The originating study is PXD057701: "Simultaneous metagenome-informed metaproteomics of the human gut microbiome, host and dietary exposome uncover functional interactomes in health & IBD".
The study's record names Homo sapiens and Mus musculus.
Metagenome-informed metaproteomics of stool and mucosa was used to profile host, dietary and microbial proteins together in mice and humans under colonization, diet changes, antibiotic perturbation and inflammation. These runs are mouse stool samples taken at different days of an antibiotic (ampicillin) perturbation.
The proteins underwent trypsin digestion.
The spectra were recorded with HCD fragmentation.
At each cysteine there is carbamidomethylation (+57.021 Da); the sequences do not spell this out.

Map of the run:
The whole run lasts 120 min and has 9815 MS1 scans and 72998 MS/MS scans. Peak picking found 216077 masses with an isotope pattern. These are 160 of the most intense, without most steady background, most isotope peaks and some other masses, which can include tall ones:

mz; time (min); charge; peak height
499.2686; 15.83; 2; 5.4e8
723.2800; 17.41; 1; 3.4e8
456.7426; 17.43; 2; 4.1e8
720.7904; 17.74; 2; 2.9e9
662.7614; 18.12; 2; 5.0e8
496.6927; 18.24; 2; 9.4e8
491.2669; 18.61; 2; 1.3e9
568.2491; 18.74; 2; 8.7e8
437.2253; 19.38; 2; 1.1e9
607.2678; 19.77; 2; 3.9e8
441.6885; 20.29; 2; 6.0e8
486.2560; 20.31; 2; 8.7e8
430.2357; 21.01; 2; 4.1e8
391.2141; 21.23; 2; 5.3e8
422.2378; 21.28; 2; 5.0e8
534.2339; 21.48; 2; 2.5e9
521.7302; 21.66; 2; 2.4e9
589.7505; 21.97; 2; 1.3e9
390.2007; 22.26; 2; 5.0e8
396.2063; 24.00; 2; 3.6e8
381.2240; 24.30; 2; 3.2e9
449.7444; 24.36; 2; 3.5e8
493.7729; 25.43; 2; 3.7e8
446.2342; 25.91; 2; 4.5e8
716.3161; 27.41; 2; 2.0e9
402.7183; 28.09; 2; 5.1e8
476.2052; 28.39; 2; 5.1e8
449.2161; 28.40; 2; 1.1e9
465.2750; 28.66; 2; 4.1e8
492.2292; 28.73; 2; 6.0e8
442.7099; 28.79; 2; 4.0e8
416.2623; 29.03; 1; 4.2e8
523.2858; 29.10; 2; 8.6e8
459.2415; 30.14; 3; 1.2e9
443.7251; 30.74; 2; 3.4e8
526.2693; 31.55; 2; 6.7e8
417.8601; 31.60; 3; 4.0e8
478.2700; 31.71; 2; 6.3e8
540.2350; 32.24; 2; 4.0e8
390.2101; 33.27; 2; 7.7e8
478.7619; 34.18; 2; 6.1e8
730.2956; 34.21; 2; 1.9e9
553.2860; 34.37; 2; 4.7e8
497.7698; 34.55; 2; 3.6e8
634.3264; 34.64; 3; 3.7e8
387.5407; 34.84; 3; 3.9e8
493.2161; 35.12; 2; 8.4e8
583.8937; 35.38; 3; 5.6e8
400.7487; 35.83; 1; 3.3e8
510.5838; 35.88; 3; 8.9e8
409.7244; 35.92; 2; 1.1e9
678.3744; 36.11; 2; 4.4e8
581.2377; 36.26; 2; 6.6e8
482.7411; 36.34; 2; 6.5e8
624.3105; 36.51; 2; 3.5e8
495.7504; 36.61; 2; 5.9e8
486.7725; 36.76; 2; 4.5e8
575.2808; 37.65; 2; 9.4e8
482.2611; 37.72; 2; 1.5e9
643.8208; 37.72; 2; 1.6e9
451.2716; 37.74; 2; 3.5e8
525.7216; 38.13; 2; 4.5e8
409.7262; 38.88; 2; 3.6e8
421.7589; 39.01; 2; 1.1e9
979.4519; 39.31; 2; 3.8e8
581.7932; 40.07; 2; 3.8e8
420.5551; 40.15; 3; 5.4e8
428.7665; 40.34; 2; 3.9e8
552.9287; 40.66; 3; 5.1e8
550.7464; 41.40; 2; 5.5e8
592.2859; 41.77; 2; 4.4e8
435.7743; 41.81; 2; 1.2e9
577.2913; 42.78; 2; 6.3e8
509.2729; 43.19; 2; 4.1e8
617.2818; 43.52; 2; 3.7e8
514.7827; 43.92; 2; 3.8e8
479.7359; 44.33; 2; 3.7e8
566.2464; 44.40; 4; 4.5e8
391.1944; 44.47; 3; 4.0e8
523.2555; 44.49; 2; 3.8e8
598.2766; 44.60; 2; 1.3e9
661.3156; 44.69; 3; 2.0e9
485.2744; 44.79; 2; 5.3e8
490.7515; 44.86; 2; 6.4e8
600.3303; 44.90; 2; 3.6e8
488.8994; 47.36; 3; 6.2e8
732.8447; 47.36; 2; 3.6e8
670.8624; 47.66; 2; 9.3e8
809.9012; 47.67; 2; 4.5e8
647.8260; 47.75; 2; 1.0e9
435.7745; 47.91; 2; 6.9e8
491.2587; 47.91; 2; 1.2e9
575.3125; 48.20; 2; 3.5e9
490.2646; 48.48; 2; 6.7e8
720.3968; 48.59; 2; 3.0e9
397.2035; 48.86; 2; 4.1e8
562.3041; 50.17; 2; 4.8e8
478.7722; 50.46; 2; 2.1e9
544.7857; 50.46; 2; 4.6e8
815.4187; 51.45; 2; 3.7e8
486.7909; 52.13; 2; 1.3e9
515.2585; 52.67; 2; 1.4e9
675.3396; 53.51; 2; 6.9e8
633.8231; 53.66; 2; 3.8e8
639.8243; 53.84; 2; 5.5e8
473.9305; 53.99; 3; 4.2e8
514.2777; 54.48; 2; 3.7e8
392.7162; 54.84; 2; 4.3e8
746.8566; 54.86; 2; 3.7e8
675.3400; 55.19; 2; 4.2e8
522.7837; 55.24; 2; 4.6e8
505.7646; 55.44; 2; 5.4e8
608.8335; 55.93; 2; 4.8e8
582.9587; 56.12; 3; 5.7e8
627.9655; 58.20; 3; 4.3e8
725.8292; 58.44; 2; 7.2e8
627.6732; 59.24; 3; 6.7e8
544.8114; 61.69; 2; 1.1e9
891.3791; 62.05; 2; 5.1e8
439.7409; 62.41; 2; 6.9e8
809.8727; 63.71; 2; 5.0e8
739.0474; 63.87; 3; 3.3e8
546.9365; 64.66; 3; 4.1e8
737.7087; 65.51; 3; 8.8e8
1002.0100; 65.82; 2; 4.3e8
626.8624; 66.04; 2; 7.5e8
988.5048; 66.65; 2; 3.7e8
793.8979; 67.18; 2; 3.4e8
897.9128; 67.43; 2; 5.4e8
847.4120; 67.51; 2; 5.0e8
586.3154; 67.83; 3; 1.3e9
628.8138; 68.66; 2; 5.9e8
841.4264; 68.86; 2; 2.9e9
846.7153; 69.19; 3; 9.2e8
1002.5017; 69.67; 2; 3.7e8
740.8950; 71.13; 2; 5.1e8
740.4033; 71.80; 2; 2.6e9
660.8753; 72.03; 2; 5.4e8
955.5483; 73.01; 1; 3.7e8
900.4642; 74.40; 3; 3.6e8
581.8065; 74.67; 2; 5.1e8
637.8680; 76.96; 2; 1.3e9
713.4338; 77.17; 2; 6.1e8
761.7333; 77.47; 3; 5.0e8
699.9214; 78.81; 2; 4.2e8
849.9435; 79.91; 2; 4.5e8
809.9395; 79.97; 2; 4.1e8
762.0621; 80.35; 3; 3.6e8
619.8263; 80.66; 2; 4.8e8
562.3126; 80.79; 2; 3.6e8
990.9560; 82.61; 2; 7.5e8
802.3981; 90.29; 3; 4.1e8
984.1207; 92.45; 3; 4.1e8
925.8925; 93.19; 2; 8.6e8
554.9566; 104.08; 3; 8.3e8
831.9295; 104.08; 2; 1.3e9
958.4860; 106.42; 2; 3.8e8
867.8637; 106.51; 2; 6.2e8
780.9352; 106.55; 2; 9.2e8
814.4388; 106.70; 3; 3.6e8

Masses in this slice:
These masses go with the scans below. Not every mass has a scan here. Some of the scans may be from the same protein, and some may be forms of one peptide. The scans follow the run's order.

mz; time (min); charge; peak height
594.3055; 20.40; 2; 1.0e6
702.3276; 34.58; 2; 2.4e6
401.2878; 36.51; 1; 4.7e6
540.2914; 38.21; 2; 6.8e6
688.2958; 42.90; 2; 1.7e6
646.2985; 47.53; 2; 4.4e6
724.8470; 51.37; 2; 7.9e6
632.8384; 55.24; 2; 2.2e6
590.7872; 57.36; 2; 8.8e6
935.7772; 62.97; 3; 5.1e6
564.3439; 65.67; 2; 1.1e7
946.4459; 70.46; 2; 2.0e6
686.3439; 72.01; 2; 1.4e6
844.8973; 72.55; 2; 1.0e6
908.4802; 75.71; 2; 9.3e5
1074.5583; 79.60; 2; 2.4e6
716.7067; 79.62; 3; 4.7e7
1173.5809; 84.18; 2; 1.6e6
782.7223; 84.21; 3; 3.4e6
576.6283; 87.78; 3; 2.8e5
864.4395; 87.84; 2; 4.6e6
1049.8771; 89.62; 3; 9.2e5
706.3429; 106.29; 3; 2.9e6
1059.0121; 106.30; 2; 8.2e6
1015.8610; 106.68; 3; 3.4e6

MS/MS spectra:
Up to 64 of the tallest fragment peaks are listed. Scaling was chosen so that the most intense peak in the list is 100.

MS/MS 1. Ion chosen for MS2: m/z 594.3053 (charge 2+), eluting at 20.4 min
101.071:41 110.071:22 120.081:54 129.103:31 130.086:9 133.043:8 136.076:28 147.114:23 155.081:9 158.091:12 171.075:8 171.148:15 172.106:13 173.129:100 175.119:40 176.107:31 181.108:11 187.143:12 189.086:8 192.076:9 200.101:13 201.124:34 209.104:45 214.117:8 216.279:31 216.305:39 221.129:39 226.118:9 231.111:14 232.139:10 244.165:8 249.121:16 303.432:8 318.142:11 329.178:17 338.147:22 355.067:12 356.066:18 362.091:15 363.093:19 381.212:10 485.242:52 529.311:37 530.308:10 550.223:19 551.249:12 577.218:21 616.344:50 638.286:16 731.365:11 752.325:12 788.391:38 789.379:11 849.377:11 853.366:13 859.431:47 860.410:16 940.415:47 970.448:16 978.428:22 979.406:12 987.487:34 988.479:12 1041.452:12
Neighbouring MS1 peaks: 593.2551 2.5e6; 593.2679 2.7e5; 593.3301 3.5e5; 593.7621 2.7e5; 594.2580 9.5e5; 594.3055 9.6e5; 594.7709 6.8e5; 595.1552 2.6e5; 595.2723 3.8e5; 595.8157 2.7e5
Labelled peaks: y1 +R = 175.119, y5 = 529.311, y6 +S = 616.344, y7 +D = 731.365, y8 +G = 788.391, y9 +A = 859.431, y10 +Q = 987.487, b2 +TV = 201.124, y1-NH3 = 158.091, y10-H2O²⁺ = 485.242, a2 = 173.129, Q immonium = 101.071
Suggested sequence: TVQAGDSPSAVR
Chance of being right: 0.99
From: Cadherin-related family member 5 (Cdhr5, Q8VHF2, Mus musculus)

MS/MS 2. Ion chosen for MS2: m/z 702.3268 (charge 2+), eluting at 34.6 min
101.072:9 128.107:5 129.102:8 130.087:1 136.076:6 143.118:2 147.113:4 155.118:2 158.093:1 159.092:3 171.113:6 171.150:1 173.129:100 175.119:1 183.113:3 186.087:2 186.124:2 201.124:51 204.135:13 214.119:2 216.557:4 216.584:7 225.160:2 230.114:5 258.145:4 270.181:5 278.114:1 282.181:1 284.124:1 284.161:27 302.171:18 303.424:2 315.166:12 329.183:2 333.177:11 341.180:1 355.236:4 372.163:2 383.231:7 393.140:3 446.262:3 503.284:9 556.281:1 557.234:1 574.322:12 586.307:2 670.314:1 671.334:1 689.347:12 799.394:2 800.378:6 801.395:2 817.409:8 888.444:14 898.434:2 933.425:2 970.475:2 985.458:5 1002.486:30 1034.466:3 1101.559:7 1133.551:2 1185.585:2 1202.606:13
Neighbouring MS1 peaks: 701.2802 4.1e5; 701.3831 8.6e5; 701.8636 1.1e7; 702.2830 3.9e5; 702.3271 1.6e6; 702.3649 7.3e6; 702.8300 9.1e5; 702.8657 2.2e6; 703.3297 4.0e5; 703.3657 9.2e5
Labelled peaks: y1 +K = 147.113, y2 +G = 204.135, y3 +E = 333.177, y4 +L = 446.262, y5 +G = 503.284, y1-H2O = 129.102, y1-NH3 = 130.087, y2-H2O = 186.124, y3-H2O = 315.166
Suggested sequence: KFDEHEDGLEGK
Chance of being right: 0.85
Close rivals: anything else (prob. 0.15)
From: SERTA domain-containing protein 2 (Sertad2, Q9JJG5, Mus musculus)

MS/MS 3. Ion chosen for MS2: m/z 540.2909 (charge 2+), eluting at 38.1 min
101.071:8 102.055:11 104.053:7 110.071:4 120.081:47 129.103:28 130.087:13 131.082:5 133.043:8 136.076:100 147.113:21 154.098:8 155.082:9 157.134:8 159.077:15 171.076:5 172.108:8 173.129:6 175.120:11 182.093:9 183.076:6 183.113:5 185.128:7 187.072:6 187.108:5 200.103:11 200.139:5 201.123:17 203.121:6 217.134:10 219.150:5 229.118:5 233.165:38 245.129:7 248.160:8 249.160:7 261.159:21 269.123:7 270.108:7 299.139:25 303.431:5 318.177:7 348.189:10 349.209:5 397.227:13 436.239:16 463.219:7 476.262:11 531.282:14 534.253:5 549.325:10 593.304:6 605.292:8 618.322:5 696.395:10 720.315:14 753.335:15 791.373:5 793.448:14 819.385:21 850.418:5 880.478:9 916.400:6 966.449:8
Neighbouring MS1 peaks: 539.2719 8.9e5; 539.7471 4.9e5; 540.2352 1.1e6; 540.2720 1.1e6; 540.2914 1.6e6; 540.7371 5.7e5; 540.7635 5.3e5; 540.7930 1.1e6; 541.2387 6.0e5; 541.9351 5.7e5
Labelled peaks: y1 +K = 147.113, y2 +T = 248.160, y3 +T = 349.209, y4 +S = 436.239, y5 +L = 549.325, y6 +F = 696.395, y7 +P = 793.448, y7²⁺ = 397.227, y8 +S = 880.478, y9²⁺ +A = 476.262, b2 +QA = 200.103, y1-H2O = 129.103, y1-NH3 = 130.087, b2-H2O = 182.093, b2-NH3 = 183.076, b3-H2O = 269.123, b3-NH3 = 270.108, a1 = 101.071, a2 = 172.108, parent-H2O²⁺ = 531.282, F immonium = 120.081
Suggested sequence: QASPFLSTTK
Chance of being right: 0.99
From: Phospholipase B1, membrane-associated (Plb1, Q3TTY0, Mus musculus)

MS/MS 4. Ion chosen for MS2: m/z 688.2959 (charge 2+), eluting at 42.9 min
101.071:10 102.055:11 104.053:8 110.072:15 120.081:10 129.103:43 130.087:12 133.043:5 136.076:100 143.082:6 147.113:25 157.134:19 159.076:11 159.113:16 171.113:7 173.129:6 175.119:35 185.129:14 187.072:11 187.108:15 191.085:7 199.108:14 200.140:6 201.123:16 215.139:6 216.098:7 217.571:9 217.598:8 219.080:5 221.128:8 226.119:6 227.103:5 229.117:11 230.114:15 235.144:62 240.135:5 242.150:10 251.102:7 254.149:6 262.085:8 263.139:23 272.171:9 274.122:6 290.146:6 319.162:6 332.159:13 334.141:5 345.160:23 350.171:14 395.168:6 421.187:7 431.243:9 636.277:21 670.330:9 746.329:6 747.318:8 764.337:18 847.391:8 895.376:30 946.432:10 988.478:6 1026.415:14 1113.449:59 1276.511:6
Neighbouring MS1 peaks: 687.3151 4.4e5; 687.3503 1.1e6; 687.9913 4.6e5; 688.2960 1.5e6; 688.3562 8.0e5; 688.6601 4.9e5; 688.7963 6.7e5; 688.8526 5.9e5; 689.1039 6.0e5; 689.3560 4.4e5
Labelled peaks: y1 +R = 175.119, y2 +D = 290.146, y3 +M = 421.187, y5 +SQ = 636.277, y6 +Q = 764.337, y7 +M = 895.376, y8 +M = 1026.415, y9 +S = 1113.449, y10 +Y = 1276.511, b2 +VY = 263.139, b3 +S = 350.171, y6-H2O = 746.329, b3-H2O = 332.159, a2 = 235.144, int. SM-CO = 191.085, int. QS = 216.098, int. SM = 219.080, int. YS = 251.102, Q immonium = 101.071, M immonium = 104.053, Y immonium = 136.076
Suggested sequence: VYSMMQSQMDR
Chance of being right: 0.99
From: Complement C2 (Gm20547, B8JJN0, Mus musculus)

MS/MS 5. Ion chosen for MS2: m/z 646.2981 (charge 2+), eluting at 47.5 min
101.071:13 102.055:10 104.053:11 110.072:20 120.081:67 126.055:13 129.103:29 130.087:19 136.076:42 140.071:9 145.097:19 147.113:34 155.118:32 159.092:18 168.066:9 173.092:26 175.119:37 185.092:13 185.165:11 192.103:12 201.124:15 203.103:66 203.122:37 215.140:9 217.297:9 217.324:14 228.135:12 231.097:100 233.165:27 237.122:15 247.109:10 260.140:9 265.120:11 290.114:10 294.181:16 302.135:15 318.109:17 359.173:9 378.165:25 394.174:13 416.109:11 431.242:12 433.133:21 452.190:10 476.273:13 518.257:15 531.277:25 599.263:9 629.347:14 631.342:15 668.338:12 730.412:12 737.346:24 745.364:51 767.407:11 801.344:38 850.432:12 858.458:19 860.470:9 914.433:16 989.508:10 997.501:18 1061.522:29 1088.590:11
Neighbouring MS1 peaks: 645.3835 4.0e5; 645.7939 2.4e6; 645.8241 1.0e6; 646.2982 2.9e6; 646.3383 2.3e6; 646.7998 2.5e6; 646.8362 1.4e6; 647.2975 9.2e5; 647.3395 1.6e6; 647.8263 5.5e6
Labelled peaks: y1 +K = 147.113, y2 +F = 294.181, y7 = 801.344, y8 +I = 914.433, b2 +TE = 231.097, b3 +F = 378.165, y1-H2O = 129.103, y1-NH3 = 130.087, y7-CH4SO = 737.346, y8-CH4SO = 850.432, y9-CH4SO = 997.501, a2 = 203.103, E immonium = 102.055, M immonium = 104.053, F immonium = 120.081
Suggested sequence: TEFISSM(+15.99)EGFK
Chance of being right: 0.99
From: Gamma-glutamyl hydrolase (Ggh, Q9Z0L8, Mus musculus)

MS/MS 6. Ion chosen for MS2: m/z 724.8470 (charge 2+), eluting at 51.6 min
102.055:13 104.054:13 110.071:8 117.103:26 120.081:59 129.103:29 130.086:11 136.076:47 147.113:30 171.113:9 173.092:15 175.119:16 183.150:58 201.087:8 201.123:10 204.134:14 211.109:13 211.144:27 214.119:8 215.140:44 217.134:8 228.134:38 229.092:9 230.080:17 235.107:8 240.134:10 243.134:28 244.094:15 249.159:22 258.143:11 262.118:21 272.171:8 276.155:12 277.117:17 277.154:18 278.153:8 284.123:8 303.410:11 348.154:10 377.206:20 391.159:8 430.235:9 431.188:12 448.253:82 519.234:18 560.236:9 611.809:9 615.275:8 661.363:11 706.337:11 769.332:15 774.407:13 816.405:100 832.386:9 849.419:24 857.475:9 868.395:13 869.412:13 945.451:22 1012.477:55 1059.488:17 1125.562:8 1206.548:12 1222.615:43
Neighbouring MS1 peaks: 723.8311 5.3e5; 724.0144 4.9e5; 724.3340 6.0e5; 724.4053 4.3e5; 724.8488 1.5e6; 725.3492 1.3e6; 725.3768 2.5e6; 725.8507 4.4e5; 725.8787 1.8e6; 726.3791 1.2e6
Labelled peaks: y1 +R = 175.119, y2 +P = 272.171, y4 +SC = 519.234, y7 +PTV = 816.405, y8 +E = 945.451, y9 +N = 1059.488, y10 +F = 1206.548, b2 +EL = 243.134, b5-H2O = 615.275, a1 = 102.055, a2 = 215.140, int. FNE = 391.159, F immonium = 120.081
Suggested sequence: ELFNEPTVSCPR
Chance of being right: 0.99
From: Phospholipase B1, membrane-associated (Plb1, Q3TTY0, Mus musculus)

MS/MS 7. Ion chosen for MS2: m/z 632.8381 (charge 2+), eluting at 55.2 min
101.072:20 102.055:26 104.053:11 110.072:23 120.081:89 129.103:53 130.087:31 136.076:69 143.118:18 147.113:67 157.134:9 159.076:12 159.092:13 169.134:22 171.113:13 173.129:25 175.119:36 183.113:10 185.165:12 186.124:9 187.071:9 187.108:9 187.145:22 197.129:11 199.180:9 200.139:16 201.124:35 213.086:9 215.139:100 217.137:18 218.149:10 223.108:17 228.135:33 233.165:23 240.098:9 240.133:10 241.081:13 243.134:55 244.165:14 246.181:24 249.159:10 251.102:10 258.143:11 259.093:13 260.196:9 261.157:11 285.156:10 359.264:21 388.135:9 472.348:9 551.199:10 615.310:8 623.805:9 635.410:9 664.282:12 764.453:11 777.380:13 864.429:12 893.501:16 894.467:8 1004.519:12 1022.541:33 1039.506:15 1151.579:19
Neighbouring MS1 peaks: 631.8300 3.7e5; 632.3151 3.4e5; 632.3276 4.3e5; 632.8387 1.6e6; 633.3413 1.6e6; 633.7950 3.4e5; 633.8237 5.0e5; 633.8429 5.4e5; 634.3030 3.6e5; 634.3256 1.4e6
Labelled peaks: y1 +K = 147.113, y2 +I = 260.196, y8 = 1022.541, y9 +E = 1151.579, b2 +LE = 243.134, b5 +YEQ(+0.98) = 664.282, y1-H2O = 129.103, y1-NH3 = 130.087, a2 = 215.139, int. EYEQ(+0.98) = 551.199, E immonium = 102.055, Y immonium = 136.076
Suggested sequence: LEYEQ(+0.98)LLDIK
Chance of being right: 0.95
From: Keratin, type I cytoskeletal 27 (KRT27, Q7Z3Y8, Homo sapiens) (or a close relative)

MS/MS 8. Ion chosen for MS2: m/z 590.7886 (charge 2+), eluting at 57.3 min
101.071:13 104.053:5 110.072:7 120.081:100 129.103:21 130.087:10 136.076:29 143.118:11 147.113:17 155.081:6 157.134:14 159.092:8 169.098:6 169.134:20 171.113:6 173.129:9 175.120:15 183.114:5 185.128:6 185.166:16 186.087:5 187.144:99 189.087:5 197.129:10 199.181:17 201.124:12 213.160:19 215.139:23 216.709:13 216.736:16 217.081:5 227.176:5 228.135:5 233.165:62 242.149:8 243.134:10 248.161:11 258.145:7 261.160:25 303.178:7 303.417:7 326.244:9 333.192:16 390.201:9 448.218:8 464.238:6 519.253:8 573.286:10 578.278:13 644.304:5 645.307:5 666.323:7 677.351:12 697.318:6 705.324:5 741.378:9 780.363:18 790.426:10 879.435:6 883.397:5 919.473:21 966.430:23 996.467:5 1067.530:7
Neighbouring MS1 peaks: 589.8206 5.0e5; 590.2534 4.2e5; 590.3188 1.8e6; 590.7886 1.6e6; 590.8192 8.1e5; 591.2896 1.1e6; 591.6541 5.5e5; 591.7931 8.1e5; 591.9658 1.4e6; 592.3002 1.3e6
Labelled peaks: y1 +K = 147.113, y2 +W = 333.192, y3 +D = 448.218, y5 +QE = 705.324, y7 +NF = 966.430, b2 +TI = 215.139, y1-H2O = 129.103, y1-NH3 = 130.087, b2-H2O = 197.129, a2 = 187.144, Q immonium = 101.071, F immonium = 120.081, W immonium = 159.092
Suggested sequence: TINFQEDWK
Chance of being right: 0.99
From: Phospholipase B1, membrane-associated (Plb1, Q3TTY0, Mus musculus)

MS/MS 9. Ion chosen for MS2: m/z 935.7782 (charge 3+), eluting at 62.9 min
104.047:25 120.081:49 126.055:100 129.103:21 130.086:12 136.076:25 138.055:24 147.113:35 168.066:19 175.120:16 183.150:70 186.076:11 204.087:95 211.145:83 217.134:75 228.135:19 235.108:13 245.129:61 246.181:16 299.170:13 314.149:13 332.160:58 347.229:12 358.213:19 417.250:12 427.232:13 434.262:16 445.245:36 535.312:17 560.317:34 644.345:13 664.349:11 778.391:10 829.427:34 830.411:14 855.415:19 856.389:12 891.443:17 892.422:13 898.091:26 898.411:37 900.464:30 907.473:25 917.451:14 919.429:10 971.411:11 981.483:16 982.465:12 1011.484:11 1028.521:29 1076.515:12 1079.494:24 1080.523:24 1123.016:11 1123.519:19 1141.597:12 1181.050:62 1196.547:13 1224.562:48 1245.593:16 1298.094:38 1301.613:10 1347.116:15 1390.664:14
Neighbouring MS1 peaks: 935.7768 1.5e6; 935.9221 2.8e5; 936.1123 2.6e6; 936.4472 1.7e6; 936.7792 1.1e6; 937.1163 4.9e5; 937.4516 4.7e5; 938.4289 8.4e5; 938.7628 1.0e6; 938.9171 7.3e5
Labelled peaks: y1 +K = 147.113, y2 +V = 246.181, y3 +T = 347.229, y4 +S = 434.262, y5 +T = 535.312, y6 +E = 664.349, y7 +N(+203.08) = 981.483, y8 +V = 1080.523, y10 +FY = 1390.664, y18²⁺ = 1181.050, y19²⁺ +S = 1224.562, y20²⁺ +F = 1298.094, b2 +LP = 211.145, b3 +F = 358.213, b4 +S = 445.245, y1-H2O = 129.103, y1-NH3 = 130.086, y17-H2O²⁺ = 1123.519, b4-H2O = 427.232, a2 = 183.150, a4 = 417.250, int. PFS-H2O = 314.149, int. PFS = 332.160, F immonium = 120.081, Y immonium = 136.076
Suggested sequence: LPFSPENTREEDFYVN(+203.08)ETSTVK
Chance of being right: 0.70
Close rivals: LPFSPEN(+203.08)TREEDFYVNETSTVK (prob. 0.15); anything else (prob. 0.15)
From: Corticosteroid-binding globulin (Serpina6, Q06770, Mus musculus)

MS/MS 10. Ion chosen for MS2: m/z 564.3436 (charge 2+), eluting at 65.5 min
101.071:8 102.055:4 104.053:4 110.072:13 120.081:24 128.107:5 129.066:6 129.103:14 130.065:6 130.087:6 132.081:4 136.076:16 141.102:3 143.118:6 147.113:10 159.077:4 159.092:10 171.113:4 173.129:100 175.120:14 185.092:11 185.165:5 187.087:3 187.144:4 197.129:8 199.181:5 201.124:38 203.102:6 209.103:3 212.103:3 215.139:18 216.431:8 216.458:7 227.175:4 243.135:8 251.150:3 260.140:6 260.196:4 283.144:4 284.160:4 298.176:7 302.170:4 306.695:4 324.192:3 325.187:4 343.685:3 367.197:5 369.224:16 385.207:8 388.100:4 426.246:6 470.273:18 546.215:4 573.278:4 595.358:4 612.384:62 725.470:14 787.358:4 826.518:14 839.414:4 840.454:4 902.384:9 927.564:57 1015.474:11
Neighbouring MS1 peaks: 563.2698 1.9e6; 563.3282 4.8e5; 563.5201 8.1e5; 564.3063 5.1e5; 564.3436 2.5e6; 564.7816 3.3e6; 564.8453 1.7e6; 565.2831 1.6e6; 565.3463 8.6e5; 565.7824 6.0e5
Labelled peaks: y1 +R = 175.120, y5 = 612.384, y5²⁺ = 306.695, y6 +L = 725.470, y7 +T = 826.518, y8 +T = 927.564, b2 +TV = 201.124, b3 +T = 302.170, y5-NH3 = 595.358, y5-NH3²⁺ = 298.176, b3-H2O = 284.160, b4-H2O = 385.207, a2 = 173.129, int. TT-H2O = 185.092, int. TL-CO = 187.144, int. TL-H2O = 197.129, int. IL-CO = 199.181, int. TT = 203.102, int. PN = 212.103, int. TL = 215.139, int. IL = 227.175, int. LPN = 325.187
Suggested sequence: TVTTLPNILR
Chance of being right: 0.99
From: Phospholipase B1, membrane-associated (Plb1, Q3TTY0, Mus musculus)

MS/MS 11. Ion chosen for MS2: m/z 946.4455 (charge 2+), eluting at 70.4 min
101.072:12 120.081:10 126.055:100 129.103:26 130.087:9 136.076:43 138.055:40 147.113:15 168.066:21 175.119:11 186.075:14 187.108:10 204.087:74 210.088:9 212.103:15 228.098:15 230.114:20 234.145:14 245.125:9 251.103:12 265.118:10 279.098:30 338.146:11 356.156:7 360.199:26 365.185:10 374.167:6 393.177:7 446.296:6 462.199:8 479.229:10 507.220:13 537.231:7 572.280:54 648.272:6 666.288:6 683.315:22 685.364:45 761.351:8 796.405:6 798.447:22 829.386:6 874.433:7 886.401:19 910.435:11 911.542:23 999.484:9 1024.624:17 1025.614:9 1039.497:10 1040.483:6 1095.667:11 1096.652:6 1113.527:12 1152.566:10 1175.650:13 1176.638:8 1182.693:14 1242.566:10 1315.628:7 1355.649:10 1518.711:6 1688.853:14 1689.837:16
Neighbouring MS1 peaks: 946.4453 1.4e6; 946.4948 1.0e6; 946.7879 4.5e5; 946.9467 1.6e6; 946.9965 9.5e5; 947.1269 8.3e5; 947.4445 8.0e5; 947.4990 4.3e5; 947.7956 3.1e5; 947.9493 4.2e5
Labelled peaks: y1 +K = 147.113, y2 +S = 234.145, y3 +M = 365.185, y4 +N = 479.229, y6 +GF = 683.315, y7 +L = 796.405, y8 +N(+203.08) = 1113.527, y9 +E = 1242.566, y10 +L = 1355.649, y11 +Y = 1518.711, b4 = 374.167, b5 +Y = 537.231, y1-H2O = 129.103, y1-NH3 = 130.087, y4-NH3 = 462.199, y6-NH3 = 666.288, b3-H2O = 228.098, b4-H2O = 356.156, b7-H2O = 761.351, int. TQY = 393.177, Q immonium = 101.072, F immonium = 120.081, Y immonium = 136.076
Suggested sequence: GSTQYLEN(+203.08)LGFNMSK
Chance of being right: 0.80
Close rivals: anything else (prob. 0.20)
From: Corticosteroid-binding globulin (Serpina6, Q06770, Mus musculus), if the peptide is right

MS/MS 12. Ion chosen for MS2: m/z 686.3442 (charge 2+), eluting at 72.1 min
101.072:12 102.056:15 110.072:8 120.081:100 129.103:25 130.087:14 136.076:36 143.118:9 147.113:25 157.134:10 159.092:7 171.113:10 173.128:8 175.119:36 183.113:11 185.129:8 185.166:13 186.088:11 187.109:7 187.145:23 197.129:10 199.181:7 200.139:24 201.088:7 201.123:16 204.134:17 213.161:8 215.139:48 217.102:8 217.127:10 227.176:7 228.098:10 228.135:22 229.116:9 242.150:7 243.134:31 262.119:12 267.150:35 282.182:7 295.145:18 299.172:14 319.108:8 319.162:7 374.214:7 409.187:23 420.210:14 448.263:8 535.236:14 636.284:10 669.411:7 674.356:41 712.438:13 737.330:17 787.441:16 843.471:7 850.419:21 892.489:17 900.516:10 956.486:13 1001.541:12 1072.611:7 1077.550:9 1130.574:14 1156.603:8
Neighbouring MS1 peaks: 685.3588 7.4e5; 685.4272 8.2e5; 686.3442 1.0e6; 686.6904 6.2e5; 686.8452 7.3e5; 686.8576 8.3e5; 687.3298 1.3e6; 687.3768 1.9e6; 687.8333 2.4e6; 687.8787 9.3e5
Labelled peaks: y1 +K = 147.113, y2 +G = 204.134, y3 +D = 319.162, y4 +T = 420.210, y5 +N(+0.98) = 535.236, y6 +T = 636.284, y7 +T = 737.330, y8 +L = 850.419, y10 +NI = 1077.550, b2 +FF = 295.145, b3 +N = 409.187, y1-H2O = 129.103, y1-NH3 = 130.087, y2-NH3 = 187.109, a2 = 267.150, F immonium = 120.081
Suggested sequence: FFNILTTN(+0.98)TDGK
Chance of being right: 0.99
From: Gamma-glutamyl hydrolase (Ggh, Q9Z0L8, Mus musculus)

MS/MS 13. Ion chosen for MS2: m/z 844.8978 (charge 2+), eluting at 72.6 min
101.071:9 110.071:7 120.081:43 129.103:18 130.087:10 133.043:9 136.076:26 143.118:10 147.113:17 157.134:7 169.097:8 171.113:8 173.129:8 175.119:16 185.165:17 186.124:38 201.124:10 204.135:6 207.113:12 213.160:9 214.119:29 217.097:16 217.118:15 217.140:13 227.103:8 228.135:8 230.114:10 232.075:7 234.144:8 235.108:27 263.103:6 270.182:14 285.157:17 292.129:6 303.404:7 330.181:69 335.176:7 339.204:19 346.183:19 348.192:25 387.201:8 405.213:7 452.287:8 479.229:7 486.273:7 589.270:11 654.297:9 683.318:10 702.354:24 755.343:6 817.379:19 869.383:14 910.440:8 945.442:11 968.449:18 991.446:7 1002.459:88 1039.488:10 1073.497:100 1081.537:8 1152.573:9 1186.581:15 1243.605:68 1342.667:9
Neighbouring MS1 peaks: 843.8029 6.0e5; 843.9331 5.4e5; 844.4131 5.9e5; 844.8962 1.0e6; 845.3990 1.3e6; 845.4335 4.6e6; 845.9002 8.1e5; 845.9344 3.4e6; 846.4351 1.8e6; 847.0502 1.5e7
Labelled peaks: y1 +K = 147.113, y2 +S = 234.144, y4 +NM = 479.229, y6 +GF = 683.318, y8 +NL = 910.440, y9 +E = 1039.488, y10 +L = 1152.573, y1-H2O = 129.103, y1-NH3 = 130.087, y2-NH3 = 217.118, Q immonium = 101.071, F immonium = 120.081, Y immonium = 136.076
Suggested sequence: GSTQYLENLGFNMSK
Chance of being right: 0.90
From: Corticosteroid-binding globulin (Serpina6, Q06770, Mus musculus)
Likely co-fragmented peptide: FSLVGIAGQDLNEGNR [z=2] - y1 = 175.119, b2 = 235.108, y3 = 346.183, b3 = 348.192, y5 = 589.270, y6 = 702.354, y7 = 817.379, y8 = 945.442, y9 = 1002.459, y10 = 1073.497, y11 = 1186.581, y12 = 1243.605, y13 = 1342.667

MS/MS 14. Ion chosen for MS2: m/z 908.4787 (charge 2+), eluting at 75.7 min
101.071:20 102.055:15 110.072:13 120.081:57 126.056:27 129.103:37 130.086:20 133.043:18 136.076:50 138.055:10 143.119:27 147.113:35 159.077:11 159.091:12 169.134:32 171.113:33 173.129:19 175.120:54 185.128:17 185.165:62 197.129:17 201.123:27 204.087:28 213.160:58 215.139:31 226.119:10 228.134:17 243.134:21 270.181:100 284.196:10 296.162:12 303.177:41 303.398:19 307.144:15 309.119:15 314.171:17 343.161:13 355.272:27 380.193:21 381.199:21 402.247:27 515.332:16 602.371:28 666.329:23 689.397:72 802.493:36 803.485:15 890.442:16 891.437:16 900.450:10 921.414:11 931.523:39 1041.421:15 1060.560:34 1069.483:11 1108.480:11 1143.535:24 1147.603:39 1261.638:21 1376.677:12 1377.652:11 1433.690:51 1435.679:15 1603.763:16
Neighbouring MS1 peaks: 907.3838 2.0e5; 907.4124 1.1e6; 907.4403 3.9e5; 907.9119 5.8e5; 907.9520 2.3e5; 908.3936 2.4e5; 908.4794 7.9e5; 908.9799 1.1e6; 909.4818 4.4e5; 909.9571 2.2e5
Labelled peaks: y1 +R = 175.120, y2 +Q = 303.177, y3 +V = 402.247, y4 +L = 515.332, y5 +S = 602.371, y6 +S = 689.397, y7 +L = 802.493, y8 +E = 931.523, y9 +E = 1060.560, y10 +S = 1147.603, y11 +N = 1261.638, y12 +D = 1376.677, y13 +G = 1433.690, b2 +VL = 213.160, b3 +G = 270.181, a2 = 185.165, int. LG-CO = 143.119, int. LG = 171.113, int. LS-CO = 173.129, int. LS = 201.123, int. EL-CO = 215.139, int. VQ = 228.134, int. EL = 243.134, int. LGL = 284.196, int. GLGD = 343.161, Q immonium = 101.071, E immonium = 102.055
Suggested sequence: VLGLGDNSEELSSLVQR
Chance of being right: 0.99
From: Phospholipase B1, membrane-associated (Plb1, Q3TTY0, Mus musculus)

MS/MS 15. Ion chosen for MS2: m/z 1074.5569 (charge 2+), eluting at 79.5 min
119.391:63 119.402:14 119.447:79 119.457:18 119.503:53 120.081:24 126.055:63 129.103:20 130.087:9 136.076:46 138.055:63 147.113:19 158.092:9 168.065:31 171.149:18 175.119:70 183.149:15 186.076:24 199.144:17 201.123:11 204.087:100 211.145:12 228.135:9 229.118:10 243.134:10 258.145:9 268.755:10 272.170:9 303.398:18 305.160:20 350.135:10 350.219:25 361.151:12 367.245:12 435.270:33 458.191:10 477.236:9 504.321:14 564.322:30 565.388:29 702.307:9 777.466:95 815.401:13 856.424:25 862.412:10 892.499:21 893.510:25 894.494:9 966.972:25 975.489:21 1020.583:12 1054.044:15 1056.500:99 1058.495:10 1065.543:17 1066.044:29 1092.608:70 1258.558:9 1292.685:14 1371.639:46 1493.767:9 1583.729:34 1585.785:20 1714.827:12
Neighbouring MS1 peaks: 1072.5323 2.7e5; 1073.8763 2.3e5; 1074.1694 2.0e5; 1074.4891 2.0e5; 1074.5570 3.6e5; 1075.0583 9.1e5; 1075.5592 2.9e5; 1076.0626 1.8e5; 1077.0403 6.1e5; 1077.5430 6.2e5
Labelled peaks: y1 +R = 175.119, y3 +LF = 435.270, y4 +E = 564.322, y6 +YE = 856.424, y8 +AE = 1056.500, y10 +SD = 1258.558, y11 +L = 1371.639, y13 +PD = 1583.729, y16²⁺ +PIR = 975.489, b2 +VV = 199.144, b5 +PIR = 565.388, b7 +PD = 777.466, b10 +LSD = 1092.608, b12 +AE = 1292.685, y1-NH3 = 158.092, y2-NH3 = 305.160, y16-NH3²⁺ = 966.972, a2 = 171.149, parent-H2O²⁺ = 1065.543, parent-NH3²⁺ = 1066.044, int. PI-CO = 183.149, int. LS = 201.123, int. PI = 211.145, int. DL = 229.118, int. EL = 243.134, int. PIR = 367.245, F immonium = 120.081, Y immonium = 136.076
Suggested sequence: VVPIRPDLSDAEYEELFR
Chance of being right: 0.99
From: Gamma-glutamyl hydrolase (Ggh, Q9Z0L8, Mus musculus)

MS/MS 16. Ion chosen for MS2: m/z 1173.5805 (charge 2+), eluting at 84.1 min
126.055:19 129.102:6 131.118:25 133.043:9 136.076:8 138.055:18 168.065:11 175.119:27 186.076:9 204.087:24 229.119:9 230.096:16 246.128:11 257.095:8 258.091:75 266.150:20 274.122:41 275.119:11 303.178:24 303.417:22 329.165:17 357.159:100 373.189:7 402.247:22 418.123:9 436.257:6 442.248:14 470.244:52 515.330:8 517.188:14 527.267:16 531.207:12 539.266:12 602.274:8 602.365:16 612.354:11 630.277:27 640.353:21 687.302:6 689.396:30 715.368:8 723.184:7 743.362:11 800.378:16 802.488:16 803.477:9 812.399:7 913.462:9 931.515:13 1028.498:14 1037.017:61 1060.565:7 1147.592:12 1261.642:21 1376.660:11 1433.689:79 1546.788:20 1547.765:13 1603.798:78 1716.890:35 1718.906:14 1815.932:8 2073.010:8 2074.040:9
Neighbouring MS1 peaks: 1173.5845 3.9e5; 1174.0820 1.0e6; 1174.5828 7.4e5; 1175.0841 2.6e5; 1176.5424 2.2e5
Compared with scan 14, the neutral mass is about 530.20 Da heavier. The peaks in common include scan 14's y6, y7, y8, y9, y10, y11, y12 and y13. Moved by the same mass: that scan's b2 to 743.362 (b6 here), b3 to 800.378 (b7 here).
Labelled peaks: y1 +R = 175.119, y2 +Q = 303.178, y3 +V = 402.247, y4 +L = 515.330, y5 +S = 602.365, y6 +S = 689.396, y7 +L = 802.488, y8 +E = 931.515, y9 +E = 1060.565, y10 +S = 1147.592, y11 +N = 1261.642, y12 +D = 1376.660, y13 +G = 1433.689, y14 +L = 1546.788, y15 +G = 1603.798, y16 +L = 1716.890, y17 +V = 1815.932, y19 +PC = 2073.010, y19²⁺ = 1037.017, b2 +LC = 274.122, b4 +PC = 531.207, b5 +V = 630.277, b6 +L = 743.362, b7 +G = 800.378, b8 +L = 913.462, y19-NH3²⁺ = 1028.498, a2 = 246.128, a6 = 715.368, int. CP-CO = 230.096, int. CP = 258.091, int. PCV = 357.159, int. CVL = 373.189, int. CPC = 418.123, int. PCVL = 470.244, int. CPCV = 517.188, int. PCVLG = 527.267, int. PCVLGL = 640.353, C(cam) immonium = 133.043
Suggested sequence: LCPCVLGLGDNSEELSSLVQR
Chance of being right: 0.99
From: Phospholipase B1, membrane-associated (Plb1, Q3TTY0, Mus musculus)

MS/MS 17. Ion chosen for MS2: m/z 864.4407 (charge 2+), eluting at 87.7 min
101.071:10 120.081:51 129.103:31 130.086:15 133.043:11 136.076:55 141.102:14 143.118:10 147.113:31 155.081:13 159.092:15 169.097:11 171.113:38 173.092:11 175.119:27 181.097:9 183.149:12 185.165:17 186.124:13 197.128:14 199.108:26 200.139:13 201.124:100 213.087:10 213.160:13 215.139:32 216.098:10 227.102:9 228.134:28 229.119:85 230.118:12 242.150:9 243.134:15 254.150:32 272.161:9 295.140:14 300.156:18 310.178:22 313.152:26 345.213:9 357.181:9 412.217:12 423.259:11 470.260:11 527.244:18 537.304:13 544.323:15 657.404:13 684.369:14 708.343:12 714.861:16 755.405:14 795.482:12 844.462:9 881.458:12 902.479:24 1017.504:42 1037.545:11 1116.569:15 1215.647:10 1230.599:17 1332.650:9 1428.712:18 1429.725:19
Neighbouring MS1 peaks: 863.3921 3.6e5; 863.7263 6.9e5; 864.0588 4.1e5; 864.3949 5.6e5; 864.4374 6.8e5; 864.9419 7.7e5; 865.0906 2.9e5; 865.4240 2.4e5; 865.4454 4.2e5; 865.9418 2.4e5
Labelled peaks: y1 +K = 147.113, y2 +Y = 310.178, y3 +L = 423.259, y4 +N = 537.304, y5 +F = 684.369, y6 +A = 755.405, y7 +F = 902.479, y8 +D = 1017.504, y9 +V = 1116.569, y10 +N = 1230.599, y12 +PT = 1428.712, y12²⁺ = 714.861, b2 +DL = 229.119, b3 +A = 300.156, y1-H2O = 129.103, y1-NH3 = 130.086, a2 = 201.124, a3 = 272.161, int. AP-CO = 141.102, int. AP = 169.097, int. PT-CO = 171.113, int. PT-H2O = 181.097, int. PT = 199.108, int. NL-CO = 200.139, int. TN = 216.098, int. NL = 228.134, int. PTN-H2O = 295.140, int. PTN = 313.152, int. PTNV = 412.217, int. PTNVD = 527.244, F immonium = 120.081, Y immonium = 136.076, y12 iso1 = 1429.725
Suggested sequence: DLAPTNVDFAFNLYK
Chance of being right: 0.99
From: Corticosteroid-binding globulin (Serpina6, Q06770, Mus musculus)

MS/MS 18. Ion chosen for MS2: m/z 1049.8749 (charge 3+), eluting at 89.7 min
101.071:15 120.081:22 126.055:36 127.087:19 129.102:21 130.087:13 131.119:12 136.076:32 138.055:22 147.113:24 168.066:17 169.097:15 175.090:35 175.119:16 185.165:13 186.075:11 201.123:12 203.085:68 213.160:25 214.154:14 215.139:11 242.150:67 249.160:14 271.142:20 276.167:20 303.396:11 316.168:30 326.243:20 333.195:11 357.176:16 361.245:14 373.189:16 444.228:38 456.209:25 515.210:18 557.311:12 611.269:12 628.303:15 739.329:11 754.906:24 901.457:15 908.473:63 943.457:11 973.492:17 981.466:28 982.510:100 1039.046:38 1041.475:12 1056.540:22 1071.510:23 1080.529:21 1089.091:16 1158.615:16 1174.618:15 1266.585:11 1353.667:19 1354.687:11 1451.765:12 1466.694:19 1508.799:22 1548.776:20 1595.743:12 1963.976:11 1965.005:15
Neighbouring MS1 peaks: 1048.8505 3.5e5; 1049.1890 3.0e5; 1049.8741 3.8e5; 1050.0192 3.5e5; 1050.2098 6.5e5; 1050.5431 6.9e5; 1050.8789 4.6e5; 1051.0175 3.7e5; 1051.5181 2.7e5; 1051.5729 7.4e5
Labelled peaks: y1 +K = 147.113, y3 +TL = 361.245, y8 = 908.473, y10 +HL = 1158.615, y13 +PPV = 1451.765, y14 +G = 1508.799, y14²⁺ = 754.906, y19²⁺ = 982.510, y20²⁺ +L = 1039.046, b2 +AM = 203.085, b3 +L = 316.168, b4 +Q = 444.228, b5 +L = 557.311, b10 = 1071.510, y1-H2O = 129.102, y1-NH3 = 130.087, y19-H2O²⁺ = 973.492, a2 = 175.090, int. PA = 169.097, int. VL-CO = 185.165, int. VL = 213.160, int. LQ-CO = 214.154, int. TL = 215.139, int. LQ = 242.150, int. QLD = 357.176, int. MLQ = 373.189, int. PAATN(+0.98) = 456.209, Q immonium = 101.071, F immonium = 120.081
Suggested sequence: AMLQLDEGNVLPAATN(+0.98)GPPVHLPSESFTLK
Chance of being right: 0.80
Close rivals: anything else (prob. 0.20)
From: Corticosteroid-binding globulin (Serpina6, Q06770, Mus musculus), if the peptide is right

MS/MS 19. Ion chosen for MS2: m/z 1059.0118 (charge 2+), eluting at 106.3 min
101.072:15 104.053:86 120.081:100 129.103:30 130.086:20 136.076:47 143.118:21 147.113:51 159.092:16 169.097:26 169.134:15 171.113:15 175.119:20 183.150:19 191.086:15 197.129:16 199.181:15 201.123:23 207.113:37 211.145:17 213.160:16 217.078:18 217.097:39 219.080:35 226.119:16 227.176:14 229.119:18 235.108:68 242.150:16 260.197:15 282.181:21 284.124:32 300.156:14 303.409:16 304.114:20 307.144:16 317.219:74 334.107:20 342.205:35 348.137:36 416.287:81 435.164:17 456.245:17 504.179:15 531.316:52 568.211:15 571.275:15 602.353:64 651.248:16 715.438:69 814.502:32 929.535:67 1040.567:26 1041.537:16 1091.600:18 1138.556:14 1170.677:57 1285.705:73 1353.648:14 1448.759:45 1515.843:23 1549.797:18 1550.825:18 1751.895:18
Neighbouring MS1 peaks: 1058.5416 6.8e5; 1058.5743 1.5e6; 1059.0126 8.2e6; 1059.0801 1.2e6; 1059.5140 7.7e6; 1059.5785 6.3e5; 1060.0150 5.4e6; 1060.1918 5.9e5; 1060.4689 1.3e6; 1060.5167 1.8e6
Labelled peaks: y1 +K = 147.113, y2 +I = 260.197, y3 +G = 317.219, y4 +V = 416.287, y5 +D = 531.316, y6 +A = 602.353, y7 +L = 715.438, y8 +V = 814.502, y9 +D = 929.535, y11 +LQ = 1170.677, y12 +D = 1285.705, y13 +Y = 1448.759, b2 +FS = 235.108, b5 +MSD = 568.211, y1-H2O = 129.103, y1-NH3 = 130.086, y10-NH3 = 1040.567, b2-H2O = 217.097, b3-H2O = 348.137, b6-H2O = 651.248, a2 = 207.113, int. GI-CO = 143.118, int. GI = 171.113, int. SM-CO = 191.086, int. DL-CO = 201.123, int. VL = 213.160, int. SM = 219.080, int. DL = 229.119, int. LQ = 242.150, int. LAD = 300.156, int. SDT = 304.114, int. MSD = 334.107, int. LQDV = 456.245, Q immonium = 101.072, M immonium = 104.053, F immonium = 120.081, Y immonium = 136.076
Suggested sequence: FSMSDTYDLQDVLADVGIK
Chance of being right: 0.99
From: Corticosteroid-binding globulin (Serpina6, Q06770, Mus musculus)

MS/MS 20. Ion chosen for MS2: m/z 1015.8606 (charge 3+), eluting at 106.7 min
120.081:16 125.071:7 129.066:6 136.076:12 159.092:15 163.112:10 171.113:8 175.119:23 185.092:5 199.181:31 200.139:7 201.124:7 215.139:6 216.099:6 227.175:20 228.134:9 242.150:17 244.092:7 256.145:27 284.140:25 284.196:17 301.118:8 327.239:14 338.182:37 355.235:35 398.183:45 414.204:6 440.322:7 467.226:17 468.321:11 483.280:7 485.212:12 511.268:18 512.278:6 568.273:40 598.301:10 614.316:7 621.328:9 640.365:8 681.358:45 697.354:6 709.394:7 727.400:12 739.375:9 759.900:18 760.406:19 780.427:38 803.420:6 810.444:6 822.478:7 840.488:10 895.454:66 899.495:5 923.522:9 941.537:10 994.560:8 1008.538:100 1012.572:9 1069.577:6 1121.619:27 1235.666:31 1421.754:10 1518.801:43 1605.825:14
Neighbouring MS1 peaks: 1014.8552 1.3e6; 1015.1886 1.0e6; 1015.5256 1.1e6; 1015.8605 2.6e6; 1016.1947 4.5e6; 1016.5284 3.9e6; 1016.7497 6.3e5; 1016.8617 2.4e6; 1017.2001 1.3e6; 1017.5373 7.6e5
Labelled peaks: y1 +R = 175.119, y2 +Y = 338.182, y3 +E = 467.226, y4 +T = 568.273, y5 +L = 681.358, y6 +V = 780.427, y7 +D = 895.454, y8 +L = 1008.538, y9 +I = 1121.619, y10 +N = 1235.666, y11 +W = 1421.754, y12 +P = 1518.801, y12²⁺ = 759.900, y13 +S = 1605.825, y13²⁺ = 803.420, b2 +II = 227.175, b3 +G = 284.196, b4 +A = 355.235, b5 +L = 468.321, b7 +GD = 640.365, b8 +S = 727.400, b9 +L = 840.488, b10 +T = 941.537, b11 +A = 1012.572, b8-H2O = 709.394, b9-H2O = 822.478, b10-H2O = 923.522, b11-H2O = 994.560, a2 = 199.181, a4 = 327.239, a5 = 440.322, int. GA = 129.066, int. IG = 171.113, int. SP = 185.092, int. NI-CO = 200.139, int. SL = 201.124, int. LT = 215.139, int. GAS = 216.099, int. NI = 228.134, int. IGA = 242.150, int. AGN(+0.98) = 244.092, int. PW-CO = 256.145, int. PW = 284.140, int. PWN = 398.183, int. SPWN = 485.212, int. PWNI = 511.268, int. PWNILD = 739.375, Y immonium = 136.076, W immonium = 159.092, y12²⁺ iso1 = 760.406
Suggested sequence: IIGALGDSLTAGN(+0.98)GAGASPWNILDVLTEYR
Chance of being right: 0.85
Close rivals: anything else (prob. 0.15)
From: Phospholipase B1, membrane-associated (Plb1, Q3TTY0, Mus musculus)

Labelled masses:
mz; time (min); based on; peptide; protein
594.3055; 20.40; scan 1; TVQAGDSPSAVR; Cdhr5
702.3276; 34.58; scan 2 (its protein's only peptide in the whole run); KFDEHEDGLEGK; Sertad2 (rests on one peptide)
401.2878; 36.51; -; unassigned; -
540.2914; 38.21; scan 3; QASPFLSTTK; Plb1
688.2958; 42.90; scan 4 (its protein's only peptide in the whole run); VYSMMQSQMDR; Complement C2 (B8JJN0) (rests on one peptide)
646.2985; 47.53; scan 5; TEFISSM(+15.99)EGFK; Ggh
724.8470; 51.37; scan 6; ELFNEPTVSCPR; Plb1
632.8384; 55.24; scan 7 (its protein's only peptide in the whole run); LEYEQ(+0.98)LLDIK; KRT27 (or a close relative) (rests on one peptide)
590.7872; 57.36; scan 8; TINFQEDWK; Plb1
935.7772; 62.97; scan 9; LPFSPENTREEDFYVN(+203.08)ETSTVK (site uncertain); Serpina6
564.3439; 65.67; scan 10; TVTTLPNILR; Plb1
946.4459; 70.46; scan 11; GSTQYLEN(+203.08)LGFNMSK (uncertain); Serpina6, if the peptide is right
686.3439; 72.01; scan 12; FFNILTTN(+0.98)TDGK; Ggh
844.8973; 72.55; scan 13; GSTQYLENLGFNMSK; Serpina6
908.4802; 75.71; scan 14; VLGLGDNSEELSSLVQR; Plb1
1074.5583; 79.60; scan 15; VVPIRPDLSDAEYEELFR; Ggh
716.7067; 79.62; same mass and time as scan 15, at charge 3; VVPIRPDLSDAEYEELFR; Ggh
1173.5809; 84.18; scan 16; LCPCVLGLGDNSEELSSLVQR; Plb1
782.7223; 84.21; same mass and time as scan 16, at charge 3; LCPCVLGLGDNSEELSSLVQR; Plb1
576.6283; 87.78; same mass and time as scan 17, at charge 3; DLAPTNVDFAFNLYK; Serpina6
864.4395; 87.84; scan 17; DLAPTNVDFAFNLYK; Serpina6
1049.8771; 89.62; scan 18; AMLQLDEGNVLPAATN(+0.98)GPPVHLPSESFTLK (uncertain); Serpina6, if the peptide is right
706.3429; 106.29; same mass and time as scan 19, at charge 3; FSMSDTYDLQDVLADVGIK; Serpina6
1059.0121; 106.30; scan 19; FSMSDTYDLQDVLADVGIK; Serpina6
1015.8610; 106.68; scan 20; IIGALGDSLTAGN(+0.98)GAGASPWNILDVLTEYR; Plb1

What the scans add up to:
- Scans 3, 6, 8, 10, 14, 16 and 20: 7 peptides of Phospholipase B1, membrane-associated (Plb1, Q3TTY0, Mus musculus). These scans cover residues 397-426, 440-449, 500-508, 567-578, 584-604 and 700-709 of its 1478 residues.
- Scans 5, 12 and 15: 3 peptides of Gamma-glutamyl hydrolase (Ggh, Q9Z0L8, Mus musculus). These scans cover residues 70-87 and 212-234 of its 317 residues.
- Scans 9, 13, 17 and 19: 4 peptides of Corticosteroid-binding globulin (Serpina6, Q06770, Mus musculus). These scans cover residues 33-47, 78-92, 202-223 and 297-315 of its 397 residues. Scans 11 and 18 may belong here too.